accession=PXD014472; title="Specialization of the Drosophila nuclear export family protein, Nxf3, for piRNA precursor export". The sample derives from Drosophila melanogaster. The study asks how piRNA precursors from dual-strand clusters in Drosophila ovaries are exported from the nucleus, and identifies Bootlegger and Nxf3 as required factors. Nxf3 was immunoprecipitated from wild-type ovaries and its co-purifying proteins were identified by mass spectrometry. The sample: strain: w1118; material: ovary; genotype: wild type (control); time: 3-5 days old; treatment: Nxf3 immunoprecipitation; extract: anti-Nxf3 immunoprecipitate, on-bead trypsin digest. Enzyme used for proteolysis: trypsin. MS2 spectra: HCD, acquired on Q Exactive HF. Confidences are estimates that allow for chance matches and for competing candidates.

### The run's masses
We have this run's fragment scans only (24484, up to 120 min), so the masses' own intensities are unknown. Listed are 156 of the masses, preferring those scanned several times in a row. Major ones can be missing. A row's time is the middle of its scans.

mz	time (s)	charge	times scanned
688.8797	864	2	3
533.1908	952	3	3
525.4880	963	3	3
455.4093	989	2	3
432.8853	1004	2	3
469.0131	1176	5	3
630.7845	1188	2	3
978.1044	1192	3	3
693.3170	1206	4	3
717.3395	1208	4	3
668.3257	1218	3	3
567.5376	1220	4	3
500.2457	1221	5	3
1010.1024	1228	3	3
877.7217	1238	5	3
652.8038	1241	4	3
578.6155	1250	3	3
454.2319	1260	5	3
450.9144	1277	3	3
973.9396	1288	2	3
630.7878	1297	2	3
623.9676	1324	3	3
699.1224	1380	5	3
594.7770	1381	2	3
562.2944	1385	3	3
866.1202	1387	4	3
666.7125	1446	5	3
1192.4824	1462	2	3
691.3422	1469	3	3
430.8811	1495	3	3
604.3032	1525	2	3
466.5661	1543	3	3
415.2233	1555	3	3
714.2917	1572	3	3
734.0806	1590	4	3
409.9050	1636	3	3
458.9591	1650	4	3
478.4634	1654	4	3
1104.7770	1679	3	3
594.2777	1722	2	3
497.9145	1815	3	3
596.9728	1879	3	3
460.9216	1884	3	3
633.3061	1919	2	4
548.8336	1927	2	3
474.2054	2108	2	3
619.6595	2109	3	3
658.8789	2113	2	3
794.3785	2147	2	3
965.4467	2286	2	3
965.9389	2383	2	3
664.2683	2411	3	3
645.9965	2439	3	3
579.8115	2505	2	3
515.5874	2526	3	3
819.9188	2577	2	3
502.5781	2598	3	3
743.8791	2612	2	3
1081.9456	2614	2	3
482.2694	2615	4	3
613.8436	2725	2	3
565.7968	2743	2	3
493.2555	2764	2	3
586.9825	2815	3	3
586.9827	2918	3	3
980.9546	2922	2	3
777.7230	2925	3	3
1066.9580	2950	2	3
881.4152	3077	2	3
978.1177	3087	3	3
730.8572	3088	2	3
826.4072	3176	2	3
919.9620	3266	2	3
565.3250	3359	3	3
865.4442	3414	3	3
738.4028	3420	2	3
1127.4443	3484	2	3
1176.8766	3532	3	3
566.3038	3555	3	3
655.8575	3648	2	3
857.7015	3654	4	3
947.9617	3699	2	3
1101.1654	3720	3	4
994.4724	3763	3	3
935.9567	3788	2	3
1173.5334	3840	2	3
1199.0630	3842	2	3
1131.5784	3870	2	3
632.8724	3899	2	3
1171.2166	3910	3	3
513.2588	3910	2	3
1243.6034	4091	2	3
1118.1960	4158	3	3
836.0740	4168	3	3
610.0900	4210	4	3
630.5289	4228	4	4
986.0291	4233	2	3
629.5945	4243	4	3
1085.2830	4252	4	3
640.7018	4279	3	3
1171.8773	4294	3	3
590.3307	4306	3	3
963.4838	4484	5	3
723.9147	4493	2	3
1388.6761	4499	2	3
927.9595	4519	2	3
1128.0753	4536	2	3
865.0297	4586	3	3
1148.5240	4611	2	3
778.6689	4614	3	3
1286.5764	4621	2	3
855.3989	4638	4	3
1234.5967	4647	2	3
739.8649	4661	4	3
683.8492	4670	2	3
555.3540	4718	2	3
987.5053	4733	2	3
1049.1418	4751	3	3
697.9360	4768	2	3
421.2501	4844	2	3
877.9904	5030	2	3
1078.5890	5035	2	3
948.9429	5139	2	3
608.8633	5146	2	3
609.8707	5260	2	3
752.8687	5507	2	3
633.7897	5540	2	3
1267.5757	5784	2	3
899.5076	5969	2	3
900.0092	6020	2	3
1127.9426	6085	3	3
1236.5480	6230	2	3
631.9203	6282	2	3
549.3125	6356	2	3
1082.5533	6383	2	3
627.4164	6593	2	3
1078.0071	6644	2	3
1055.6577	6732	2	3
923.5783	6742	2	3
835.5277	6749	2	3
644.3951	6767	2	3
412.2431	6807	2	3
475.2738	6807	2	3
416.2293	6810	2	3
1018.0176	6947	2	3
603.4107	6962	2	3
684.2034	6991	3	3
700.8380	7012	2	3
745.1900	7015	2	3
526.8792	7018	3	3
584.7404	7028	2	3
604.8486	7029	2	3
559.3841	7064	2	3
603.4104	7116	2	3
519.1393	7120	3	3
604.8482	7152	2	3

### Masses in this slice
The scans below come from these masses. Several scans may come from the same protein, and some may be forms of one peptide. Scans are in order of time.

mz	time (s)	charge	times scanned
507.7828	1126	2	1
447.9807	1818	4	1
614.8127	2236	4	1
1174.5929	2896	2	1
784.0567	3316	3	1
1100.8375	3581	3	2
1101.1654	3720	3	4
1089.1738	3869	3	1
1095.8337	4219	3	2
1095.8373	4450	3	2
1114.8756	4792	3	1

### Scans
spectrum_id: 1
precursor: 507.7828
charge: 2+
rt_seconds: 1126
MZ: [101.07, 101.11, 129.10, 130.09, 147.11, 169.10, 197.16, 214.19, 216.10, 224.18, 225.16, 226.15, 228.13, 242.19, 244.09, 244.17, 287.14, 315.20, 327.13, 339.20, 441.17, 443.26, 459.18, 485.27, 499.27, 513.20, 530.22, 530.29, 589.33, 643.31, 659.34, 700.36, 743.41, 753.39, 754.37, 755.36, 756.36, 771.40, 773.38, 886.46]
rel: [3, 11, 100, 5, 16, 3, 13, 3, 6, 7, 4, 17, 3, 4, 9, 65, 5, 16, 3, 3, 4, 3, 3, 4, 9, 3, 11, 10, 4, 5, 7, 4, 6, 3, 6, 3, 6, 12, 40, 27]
Proposed peptides:
1) KLNESQAPK	very strong
Protein: Immunoglobulin G-binding protein A (spa, P38507, Staphylococcus aureus), a common contaminant
Interpreted peaks:
- 101.07: immonium Q
- 101.11: a1
- 129.10: y1-H2O
- 130.09: y1-NH3
- 147.11: y1
- 169.10: internal AP
- 214.19: a2
- 216.10: internal SQ
- 224.18: b2-H2O
- 225.16: b2-NH3
- 226.15: y2-H2O
- 228.13: internal LN
- 242.19: b2
- 244.09: internal NE
- 244.17: y2
- 287.14: internal SQA
- 315.20: y3
- 339.20: b3-NH3
- 443.26: y4
- 459.18: internal NESQ
- 485.27: b4
- 499.27: precursor-NH3^2
- 530.29: y5
- 659.34: y6
- 700.36: b6
- 743.41: a7
- 753.39: b7-H2O
- 754.37: b7-NH3
- 755.36: y7-H2O
- 756.36: y7-NH3
- 771.40: b7
- 773.38: y7
- 886.46: y8

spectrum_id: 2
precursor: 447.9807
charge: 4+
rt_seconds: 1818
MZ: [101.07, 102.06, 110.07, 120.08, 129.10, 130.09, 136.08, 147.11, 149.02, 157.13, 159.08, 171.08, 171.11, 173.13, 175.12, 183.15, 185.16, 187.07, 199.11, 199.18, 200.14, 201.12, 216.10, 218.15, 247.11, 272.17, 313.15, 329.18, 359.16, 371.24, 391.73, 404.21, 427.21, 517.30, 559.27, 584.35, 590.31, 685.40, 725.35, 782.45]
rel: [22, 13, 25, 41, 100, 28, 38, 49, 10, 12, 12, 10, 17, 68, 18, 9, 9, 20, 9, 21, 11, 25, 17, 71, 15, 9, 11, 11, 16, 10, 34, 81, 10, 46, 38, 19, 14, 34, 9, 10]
Proposed peptides:
1) SLKDDPSQSTNVLGEAK	strong
Protein: Immunoglobulin G-binding protein A (spa, P38507, Staphylococcus aureus), a common contaminant
Interpreted peaks:
- 101.07: immonium Q
- 102.06: immonium E
- 129.10: y1-H2O
- 130.09: y1-NH3
- 147.11: y1
- 159.08: internal GE-CO
- 171.11: internal LG
- 173.13: a2
- 187.07: internal GE
- 200.14: y2-H2O
- 201.12: b2
- 216.10: internal SQ
- 218.15: y2
- 313.15: internal PSQ
- 329.18: y3-H2O
- 359.16: internal KDD
- 404.21: y4
- 427.21: b8-H2O^2
- 517.30: y5
- 559.27: b5
- 725.35: b7-H2O

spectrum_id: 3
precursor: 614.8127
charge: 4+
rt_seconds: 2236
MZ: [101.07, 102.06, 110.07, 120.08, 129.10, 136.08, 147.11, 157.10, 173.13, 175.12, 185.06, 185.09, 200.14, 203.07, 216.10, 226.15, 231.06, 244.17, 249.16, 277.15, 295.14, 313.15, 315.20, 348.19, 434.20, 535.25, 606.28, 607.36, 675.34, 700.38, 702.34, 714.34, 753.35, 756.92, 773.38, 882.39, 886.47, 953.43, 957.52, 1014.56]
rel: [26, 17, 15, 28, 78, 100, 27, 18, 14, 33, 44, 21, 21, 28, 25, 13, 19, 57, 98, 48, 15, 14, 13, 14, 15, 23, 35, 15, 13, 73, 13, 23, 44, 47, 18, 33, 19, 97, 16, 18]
Against scan 1, the neutral mass is about 1441.67 Da heavier. The peaks in common include scan 1's y1, y2, y3, y7 and y8.
Proposed peptides:
1) DDPSQSTNVLGEAKKLNESQAPK	strong
Protein: Immunoglobulin G-binding protein A (spa, P38507, Staphylococcus aureus), a common contaminant
Interpreted peaks:
- 101.07: immonium Q
- 102.06: immonium E
- 129.10: y1-H2O
- 147.11: y1
- 203.07: a2
- 226.15: y2-H2O
- 231.06: b2
- 244.17: y2
- 295.14: internal PSQ-H2O
- 313.15: internal PSQ
- 315.20: y3
- 700.38: y13^2
- 756.92: y14^2
- 773.38: y7
- 886.47: y8
- 957.52: y18^2
- 1014.56: y9

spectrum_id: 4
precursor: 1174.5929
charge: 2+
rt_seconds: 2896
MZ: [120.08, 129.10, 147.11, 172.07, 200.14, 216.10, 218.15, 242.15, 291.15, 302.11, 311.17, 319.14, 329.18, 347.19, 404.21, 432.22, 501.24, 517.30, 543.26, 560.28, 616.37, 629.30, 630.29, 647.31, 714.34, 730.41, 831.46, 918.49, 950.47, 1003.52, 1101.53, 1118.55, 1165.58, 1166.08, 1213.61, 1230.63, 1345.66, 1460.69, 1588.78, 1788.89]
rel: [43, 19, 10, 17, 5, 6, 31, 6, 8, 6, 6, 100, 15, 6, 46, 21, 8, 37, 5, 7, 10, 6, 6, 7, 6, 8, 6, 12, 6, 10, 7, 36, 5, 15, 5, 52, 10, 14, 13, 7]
Against scan 2, the neutral mass is about 559.28 Da heavier. Recurring here: scan 2's y1, y2, y4 and y5. Moved by the same mass: scan 2's b5 to 1118.55 (b10 here).
Proposed peptides:
1) NGFIQSLKDDPSQSTNVLGEAK	very strong
Protein: Immunoglobulin G-binding protein A (spa, P38507, Staphylococcus aureus), a common contaminant
Interpreted peaks:
- 120.08: immonium F
- 129.10: y1-H2O
- 147.11: y1
- 172.07: b2
- 200.14: y2-H2O
- 216.10: internal QS
- 218.15: y2
- 242.15: internal IQ
- 291.15: a3
- 302.11: b3-NH3
- 319.14: b3
- 329.18: y3-H2O
- 347.19: y3
- 404.21: y4
- 432.22: b4
- 517.30: y5
- 543.26: b5-NH3
- 560.28: b5
- 616.37: y6
- 629.30: b6-H2O
- 647.31: b6
- 730.41: y7
- 831.46: y8
- 918.49: y9
- 950.47: y18-NH3^2
- 1003.52: b9
- 1118.55: b10
- 1165.58: precursor-H2O^2
- 1166.08: precursor-NH3^2
- 1213.61: y12-NH3
- 1230.63: y12
- 1345.66: y13
- 1460.69: y14
- 1588.78: y15
- 1788.89: y17

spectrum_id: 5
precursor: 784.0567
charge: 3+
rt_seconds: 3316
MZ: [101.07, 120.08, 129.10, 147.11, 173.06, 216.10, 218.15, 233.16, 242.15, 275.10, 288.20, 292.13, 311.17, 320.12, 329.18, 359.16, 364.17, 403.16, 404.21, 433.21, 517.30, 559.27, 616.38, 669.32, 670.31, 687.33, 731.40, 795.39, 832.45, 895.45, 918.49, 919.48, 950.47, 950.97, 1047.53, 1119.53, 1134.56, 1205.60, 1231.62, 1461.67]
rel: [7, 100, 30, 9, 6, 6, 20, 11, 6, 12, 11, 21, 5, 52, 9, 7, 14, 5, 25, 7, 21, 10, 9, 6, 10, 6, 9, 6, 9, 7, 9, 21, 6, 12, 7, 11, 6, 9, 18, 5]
Against scan 4, the neutral mass is about 1.98 Da heavier. Shared peaks include that scan's y1, y2, y4 and y5.
Proposed peptides:
1) N(deam)GFIQSLKDDPSQSTN(deam)VLGEAK	very strong
Protein: Immunoglobulin G-binding protein A (spa, P38507, Staphylococcus aureus), a common contaminant
Interpreted peaks:
- 101.07: immonium Q
- 120.08: immonium F
- 129.10: y1-H2O
- 147.11: y1
- 173.06: b2
- 216.10: internal QS
- 218.15: y2
- 242.15: internal IQ
- 292.13: a3
- 320.12: b3
- 329.18: y3-H2O
- 359.16: internal KDD
- 404.21: y4
- 433.21: b4
- 517.30: y5
- 559.27: y11-NH3^2
- 731.40: y7
- 795.39: y15^2
- 832.45: y8
- 895.45: y17^2
- 919.48: y9
- 950.47: y18-H2O^2
- 950.97: y18-NH3^2
- 1047.53: y10
- 1119.53: b10
- 1134.56: y11
- 1231.62: y12
- 1461.67: y14

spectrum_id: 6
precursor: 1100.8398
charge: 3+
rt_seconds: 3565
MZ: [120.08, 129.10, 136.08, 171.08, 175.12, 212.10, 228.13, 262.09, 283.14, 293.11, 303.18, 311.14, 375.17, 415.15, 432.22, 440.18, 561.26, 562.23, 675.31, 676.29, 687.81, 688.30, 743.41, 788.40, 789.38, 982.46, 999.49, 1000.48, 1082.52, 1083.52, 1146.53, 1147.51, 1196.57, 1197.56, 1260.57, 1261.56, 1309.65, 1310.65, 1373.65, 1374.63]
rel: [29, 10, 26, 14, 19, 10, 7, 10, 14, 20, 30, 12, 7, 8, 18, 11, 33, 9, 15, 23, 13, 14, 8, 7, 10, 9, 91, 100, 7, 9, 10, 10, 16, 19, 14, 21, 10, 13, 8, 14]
Proposed peptides:
1) ADNNFNKEQQNAFYEILNM(ox)PNLNEEQR at M+1	moderate
Protein: Immunoglobulin G-binding protein A (spa, P38507, Staphylococcus aureus), a common contaminant, if the peptide is right
Interpreted peaks:
- 120.08: immonium F
- 136.08: immonium Y
- 175.12: y1
- 212.10: internal PN
- 228.13: internal LN
- 262.09: internal NM(ox)
- 283.14: internal FY-CO
- 293.11: internal YE
- 303.18: y2
- 311.14: internal FY
- 375.17: internal LNM(ox)
- 415.15: b4
- 432.22: y3
- 440.18: internal FYE
- 561.26: y4
- 562.23: b5
- 675.31: y5
- 687.81: b12^2
- 688.30: b12^2 iso1
- 788.40: y6
- 982.46: y8-NH3
- 999.49: y8
- 1000.48: y24^3
- 1146.53: y9
- 1196.57: y10-CH4SO
- 1260.57: y10
- 1309.65: y11-CH4SO
- 1310.65: y11-CH4SO iso1
- 1373.65: y11

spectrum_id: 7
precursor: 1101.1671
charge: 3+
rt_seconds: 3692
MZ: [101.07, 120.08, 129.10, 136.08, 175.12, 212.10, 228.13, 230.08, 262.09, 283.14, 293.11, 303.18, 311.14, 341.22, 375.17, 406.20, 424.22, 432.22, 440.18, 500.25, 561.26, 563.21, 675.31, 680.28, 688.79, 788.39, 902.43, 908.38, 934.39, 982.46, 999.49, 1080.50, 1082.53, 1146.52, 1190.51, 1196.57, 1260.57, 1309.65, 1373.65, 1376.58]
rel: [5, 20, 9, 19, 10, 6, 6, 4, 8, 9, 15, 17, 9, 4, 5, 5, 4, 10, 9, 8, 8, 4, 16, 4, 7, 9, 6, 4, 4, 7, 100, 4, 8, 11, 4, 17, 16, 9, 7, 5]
Proposed peptides:
1) ADN(deam)NFNKEQQN(deam)AFYEILNM(ox)PNLNEEQR	weak
2) ADNN(deam)FNKEQQN(deam)AFYEILNM(ox)PNLNEEQR	weak
3) ADNNFN(deam)KEQQN(deam)AFYEILNM(ox)PNLNEEQR	very weak
Positional isomers that this scan does not fully resolve.
Protein: Immunoglobulin G-binding protein A (spa, P38507, Staphylococcus aureus), a common contaminant
Interpreted peaks under the best match:
- 101.07: immonium Q
- 120.08: immonium F
- 136.08: immonium Y
- 175.12: y1
- 212.10: internal PN
- 228.13: internal LN
- 230.08: internal N(deam)N
- 262.09: internal NM(ox)
- 283.14: internal FY-CO
- 293.11: internal YE
- 303.18: y2
- 311.14: internal FY
- 341.22: internal ILN
- 375.17: internal LNM(ox)
- 406.20: internal YEI
- 432.22: y3
- 440.18: internal FYE
- 500.25: y8^2
- 561.26: y4
- 563.21: b5
- 675.31: y5
- 680.28: b12-NH3^2
- 688.79: b12^2
- 788.39: y6
- 902.43: y7
- 908.38: b15^2
- 934.39: b8
- 982.46: y8-NH3
- 999.49: y8
- 1082.53: y9-CH4SO
- 1146.52: y9
- 1190.51: b10
- 1196.57: y10-CH4SO
- 1260.57: y10
- 1309.65: y11-CH4SO
- 1373.65: y11
- 1376.58: b12

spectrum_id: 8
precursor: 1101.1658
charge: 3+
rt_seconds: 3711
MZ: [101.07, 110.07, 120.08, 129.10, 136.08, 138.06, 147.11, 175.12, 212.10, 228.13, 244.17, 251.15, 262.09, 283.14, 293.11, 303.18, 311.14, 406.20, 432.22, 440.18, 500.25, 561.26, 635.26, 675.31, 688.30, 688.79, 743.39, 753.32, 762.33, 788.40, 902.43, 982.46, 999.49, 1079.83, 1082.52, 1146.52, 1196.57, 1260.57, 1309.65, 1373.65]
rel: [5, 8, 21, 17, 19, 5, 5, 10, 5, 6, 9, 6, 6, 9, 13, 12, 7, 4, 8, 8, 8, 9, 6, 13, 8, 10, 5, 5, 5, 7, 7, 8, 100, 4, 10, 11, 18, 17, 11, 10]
Proposed peptides:
1) ADNN(deam)FN(deam)KEQQNAFYEILNM(ox)PNLNEEQR	very weak
2) ADN(deam)NFN(deam)KEQQNAFYEILNM(ox)PNLNEEQR	very weak
3) ADN(deam)N(deam)FNKEQQNAFYEILNM(ox)PNLNEEQR	very weak
4) ADNN(deam)FNKEQQN(deam)AFYEILNM(ox)PNLNEEQR	very weak
Positional isomers that this scan does not fully resolve.
Protein: Immunoglobulin G-binding protein A (spa, P38507, Staphylococcus aureus), a common contaminant, if the peptide is right
Interpreted peaks under the best match:
- 101.07: immonium Q
- 120.08: immonium F
- 136.08: immonium Y
- 175.12: y1
- 212.10: internal PN
- 228.13: internal LN
- 262.09: internal NM(ox)
- 283.14: internal FY-CO
- 293.11: internal YE
- 303.18: y2
- 311.14: internal FY
- 406.20: internal YEI
- 432.22: y3
- 440.18: internal FYE
- 500.25: y8^2
- 561.26: y4
- 675.31: y5
- 688.79: b12^2
- 753.32: b13-H2O^2
- 762.33: b13^2
- 788.40: y6
- 902.43: y7
- 982.46: y8-NH3
- 999.49: y8
- 1079.83: precursor-CH4SO^3
- 1082.52: y9-CH4SO
- 1146.52: y9
- 1196.57: y10-CH4SO
- 1260.57: y10
- 1309.65: y11-CH4SO
- 1373.65: y11

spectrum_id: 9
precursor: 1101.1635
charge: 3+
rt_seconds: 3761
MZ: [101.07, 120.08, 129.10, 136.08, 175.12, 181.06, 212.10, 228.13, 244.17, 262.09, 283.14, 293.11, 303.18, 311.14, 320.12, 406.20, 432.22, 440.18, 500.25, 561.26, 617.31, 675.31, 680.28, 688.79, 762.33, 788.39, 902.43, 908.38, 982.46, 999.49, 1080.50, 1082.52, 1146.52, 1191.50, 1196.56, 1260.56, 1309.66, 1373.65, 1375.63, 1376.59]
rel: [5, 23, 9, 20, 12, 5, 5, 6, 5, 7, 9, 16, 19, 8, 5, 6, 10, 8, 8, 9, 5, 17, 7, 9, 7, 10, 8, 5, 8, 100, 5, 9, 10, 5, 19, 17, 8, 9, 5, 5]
Proposed peptides:
1) ADNN(deam)FN(deam)KEQQNAFYEILNM(ox)PNLNEEQR	very weak
2) ADN(deam)NFN(deam)KEQQNAFYEILNM(ox)PNLNEEQR	very weak
3) ADN(deam)N(deam)FNKEQQNAFYEILNM(ox)PNLNEEQR	very weak
Positional isomers that this scan does not fully resolve.
Protein: Immunoglobulin G-binding protein A (spa, P38507, Staphylococcus aureus), a common contaminant, if the peptide is right
Interpreted peaks under the best match:
- 101.07: immonium Q
- 120.08: immonium F
- 136.08: immonium Y
- 175.12: y1
- 212.10: internal PN
- 228.13: internal LN
- 262.09: internal NM(ox)
- 283.14: internal FY-CO
- 293.11: internal YE
- 303.18: y2
- 311.14: internal FY
- 406.20: internal YEI
- 432.22: y3
- 440.18: internal FYE
- 500.25: y8^2
- 561.26: y4
- 675.31: y5
- 680.28: b12-NH3^2
- 688.79: b12^2
- 762.33: b13^2
- 788.39: y6
- 902.43: y7
- 908.38: b15^2
- 982.46: y8-NH3
- 999.49: y8
- 1082.52: y9-CH4SO
- 1146.52: y9
- 1191.50: b10
- 1196.56: y10-CH4SO
- 1260.56: y10
- 1309.66: y11-CH4SO
- 1373.65: y11
- 1376.59: b12

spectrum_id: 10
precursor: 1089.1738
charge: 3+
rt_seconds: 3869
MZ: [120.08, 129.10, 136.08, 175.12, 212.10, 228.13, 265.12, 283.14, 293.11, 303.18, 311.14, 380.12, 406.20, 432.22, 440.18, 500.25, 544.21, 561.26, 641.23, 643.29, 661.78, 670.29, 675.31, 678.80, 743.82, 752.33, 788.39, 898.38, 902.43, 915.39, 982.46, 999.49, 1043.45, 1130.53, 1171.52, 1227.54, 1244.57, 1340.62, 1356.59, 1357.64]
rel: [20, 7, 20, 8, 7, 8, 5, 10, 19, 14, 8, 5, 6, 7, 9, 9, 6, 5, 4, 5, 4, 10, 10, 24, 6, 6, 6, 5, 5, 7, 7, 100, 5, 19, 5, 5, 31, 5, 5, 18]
Proposed peptides:
1) AD(-h2o)NNFNKEQQNAFYEILNMPNLNEEQR	strong
Protein: Immunoglobulin G-binding protein A (spa, P38507, Staphylococcus aureus), a common contaminant
Interpreted peaks:
- 120.08: immonium F
- 136.08: immonium Y
- 175.12: y1
- 212.10: internal PN
- 228.13: internal LN
- 265.12: internal YE-CO
- 283.14: internal FY-CO
- 293.11: internal YE
- 303.18: y2
- 311.14: internal FY
- 380.12: b4-NH3
- 406.20: internal YEI
- 432.22: y3
- 440.18: internal FYE
- 500.25: y8^2
- 544.21: b5
- 561.26: y4
- 641.23: b6-NH3
- 643.29: b11^2
- 670.29: b12-NH3^2
- 675.31: y5
- 678.80: b12^2
- 743.82: b13-NH3^2
- 788.39: y6
- 898.38: b15^2
- 902.43: y7
- 915.39: b8
- 982.46: y8-NH3
- 999.49: y8
- 1043.45: b9
- 1130.53: y9
- 1171.52: b10
- 1227.54: y10-NH3
- 1244.57: y10
- 1340.62: y11-NH3
- 1356.59: b12
- 1357.64: y11

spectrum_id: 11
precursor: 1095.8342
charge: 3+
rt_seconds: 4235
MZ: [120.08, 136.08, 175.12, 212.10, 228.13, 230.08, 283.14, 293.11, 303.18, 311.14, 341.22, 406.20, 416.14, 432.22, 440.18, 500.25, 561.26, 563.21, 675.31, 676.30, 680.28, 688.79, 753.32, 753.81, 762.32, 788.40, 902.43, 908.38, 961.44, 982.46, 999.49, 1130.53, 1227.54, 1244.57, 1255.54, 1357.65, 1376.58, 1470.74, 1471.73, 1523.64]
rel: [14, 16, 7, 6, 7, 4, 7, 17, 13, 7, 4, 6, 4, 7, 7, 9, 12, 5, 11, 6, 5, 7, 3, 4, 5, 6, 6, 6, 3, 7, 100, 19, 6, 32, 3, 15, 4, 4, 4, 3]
Proposed peptides:
1) ADNN(deam)FN(deam)KEQQNAFYEILNMPNLNEEQR	very weak
2) ADNN(deam)FNKEQQN(deam)AFYEILNMPNLNEEQR	very weak
3) ADN(deam)NFN(deam)KEQQNAFYEILNMPNLNEEQR	very weak
4) ADN(deam)NFNKEQQN(deam)AFYEILNMPNLNEEQR	very weak
Positional isomers that this scan does not fully resolve.
Protein: Immunoglobulin G-binding protein A (spa, P38507, Staphylococcus aureus), a common contaminant, if the peptide is right
Interpreted peaks under the best match:
- 120.08: immonium F
- 136.08: immonium Y
- 175.12: y1
- 212.10: internal PN
- 228.13: internal LN
- 230.08: internal DN
- 283.14: internal FY-CO
- 293.11: internal YE
- 303.18: y2
- 311.14: internal FY
- 341.22: internal ILN
- 406.20: internal YEI
- 416.14: b4
- 432.22: y3
- 440.18: internal FYE
- 500.25: y8^2
- 561.26: y4
- 563.21: b5
- 675.31: y5
- 680.28: b12-NH3^2
- 688.79: b12^2
- 753.32: b13-H2O^2
- 753.81: b13-NH3^2
- 762.32: b13^2
- 902.43: y7
- 908.38: b15^2
- 982.46: y8-NH3
- 999.49: y8
- 1130.53: y9
- 1227.54: y10-NH3
- 1244.57: y10
- 1357.65: y11
- 1376.58: b12
- 1470.74: y12
- 1471.73: y12 iso1
- 1523.64: b13

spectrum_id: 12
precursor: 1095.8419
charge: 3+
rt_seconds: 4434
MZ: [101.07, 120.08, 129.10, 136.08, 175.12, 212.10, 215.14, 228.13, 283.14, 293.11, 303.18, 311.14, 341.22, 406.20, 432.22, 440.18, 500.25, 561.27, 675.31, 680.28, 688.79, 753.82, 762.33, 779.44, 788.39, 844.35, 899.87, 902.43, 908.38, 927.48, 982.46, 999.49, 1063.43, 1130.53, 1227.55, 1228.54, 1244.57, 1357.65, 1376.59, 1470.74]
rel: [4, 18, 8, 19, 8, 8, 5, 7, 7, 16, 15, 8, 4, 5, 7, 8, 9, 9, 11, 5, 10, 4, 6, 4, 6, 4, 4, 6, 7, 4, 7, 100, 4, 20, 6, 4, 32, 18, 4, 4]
Proposed peptides:
1) ADN(deam)NFN(deam)KEQQNAFYEILNMPNLNEEQR	very weak
2) ADNN(deam)FN(deam)KEQQNAFYEILNMPNLNEEQR	very weak
3) ADN(deam)N(deam)FNKEQQNAFYEILNMPNLNEEQR	very weak
Positional isomers that this scan does not fully resolve.
Protein: Immunoglobulin G-binding protein A (spa, P38507, Staphylococcus aureus), a common contaminant, if the peptide is right
Interpreted peaks under the best match:
- 101.07: immonium Q
- 120.08: immonium F
- 136.08: immonium Y
- 175.12: y1
- 212.10: internal PN
- 228.13: internal LN
- 283.14: internal FY-CO
- 293.11: internal YE
- 303.18: y2
- 311.14: internal FY
- 341.22: internal ILN
- 406.20: internal YEI
- 432.22: y3
- 440.18: internal FYE
- 500.25: y8^2
- 561.27: y4
- 675.31: y5
- 680.28: b12-NH3^2
- 688.79: b12^2
- 753.82: b13-NH3^2
- 762.33: b13^2
- 788.39: y6
- 899.87: b15-NH3^2
- 902.43: y7
- 908.38: b15^2
- 982.46: y8-NH3
- 999.49: y8
- 1063.43: b9
- 1130.53: y9
- 1227.55: y10-NH3
- 1244.57: y10
- 1357.65: y11
- 1470.74: y12

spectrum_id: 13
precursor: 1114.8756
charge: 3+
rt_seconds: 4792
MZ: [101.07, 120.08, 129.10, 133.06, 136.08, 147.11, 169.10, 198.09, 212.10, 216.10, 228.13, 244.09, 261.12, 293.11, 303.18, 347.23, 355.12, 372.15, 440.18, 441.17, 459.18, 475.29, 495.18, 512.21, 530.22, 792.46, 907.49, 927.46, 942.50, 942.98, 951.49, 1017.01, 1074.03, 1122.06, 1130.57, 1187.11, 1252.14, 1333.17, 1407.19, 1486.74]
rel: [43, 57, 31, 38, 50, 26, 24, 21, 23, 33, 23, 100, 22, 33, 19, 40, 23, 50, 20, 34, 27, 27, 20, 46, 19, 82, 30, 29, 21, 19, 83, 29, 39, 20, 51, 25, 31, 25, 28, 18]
Proposed peptides:
1) DQQSAFYEILNM(ox)PNLNEEQRNGFIQSLK	strong
Protein: Immunoglobulin G-binding protein A (spa, P38507, Staphylococcus aureus), a common contaminant
Interpreted peaks:
- 101.07: immonium Q
- 120.08: immonium F
- 129.10: y1-H2O
- 136.08: immonium Y
- 147.11: y1
- 212.10: internal PN
- 216.10: a2
- 228.13: internal LN
- 244.09: b2
- 293.11: internal YE
- 347.23: y3
- 355.12: b3-NH3
- 372.15: b3
- 440.18: internal FYE
- 441.17: b4-H2O
- 459.18: b4
- 475.29: y4
- 512.21: b5-H2O
- 530.22: b5
- 792.46: y7
- 1122.06: y19-H2O^2
- 1252.14: y21^2
- 1407.19: y23^2

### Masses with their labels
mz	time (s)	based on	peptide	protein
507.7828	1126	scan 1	KLNESQAPK	spa of Staphylococcus aureus, a contaminant
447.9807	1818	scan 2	SLKDDPSQSTNVLGEAK	spa of Staphylococcus aureus, a contaminant
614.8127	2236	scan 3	DDPSQSTNVLGEAKKLNESQAPK	spa of Staphylococcus aureus, a contaminant
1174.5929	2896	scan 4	NGFIQSLKDDPSQSTNVLGEAK	spa of Staphylococcus aureus, a contaminant
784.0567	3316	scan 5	N(deam)GFIQSLKDDPSQSTN(deam)VLGEAK	spa of Staphylococcus aureus, a contaminant
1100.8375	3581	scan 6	ADNNFNKEQQNAFYEILNM(ox)PNLNEEQR at M+1 (uncertain)	spa of Staphylococcus aureus, a contaminant, if the peptide is right
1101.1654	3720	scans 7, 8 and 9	ADN(deam)NFNKEQQN(deam)AFYEILNM(ox)PNLNEEQR (site uncertain)	spa of Staphylococcus aureus, a contaminant
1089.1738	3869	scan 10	AD(-h2o)NNFNKEQQNAFYEILNMPNLNEEQR	spa of Staphylococcus aureus, a contaminant
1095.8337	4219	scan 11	ADNN(deam)FN(deam)KEQQNAFYEILNMPNLNEEQR (only a guess)	spa of Staphylococcus aureus, a contaminant, if the peptide is right
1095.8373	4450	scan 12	ADN(deam)NFN(deam)KEQQNAFYEILNMPNLNEEQR (only a guess)	spa of Staphylococcus aureus, a contaminant, if the peptide is right
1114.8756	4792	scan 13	DQQSAFYEILNM(ox)PNLNEEQRNGFIQSLK	spa of Staphylococcus aureus, a contaminant

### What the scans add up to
- Scans 1, 2, 3, 4, 5, 7, 10 and 13: 6 peptides of Immunoglobulin G-binding protein A (spa, P38507, Staphylococcus aureus), a common contaminant. These scans cover residues 103-180 of its 508 residues. Scans 6, 8, 9, 11 and 12 may belong here too.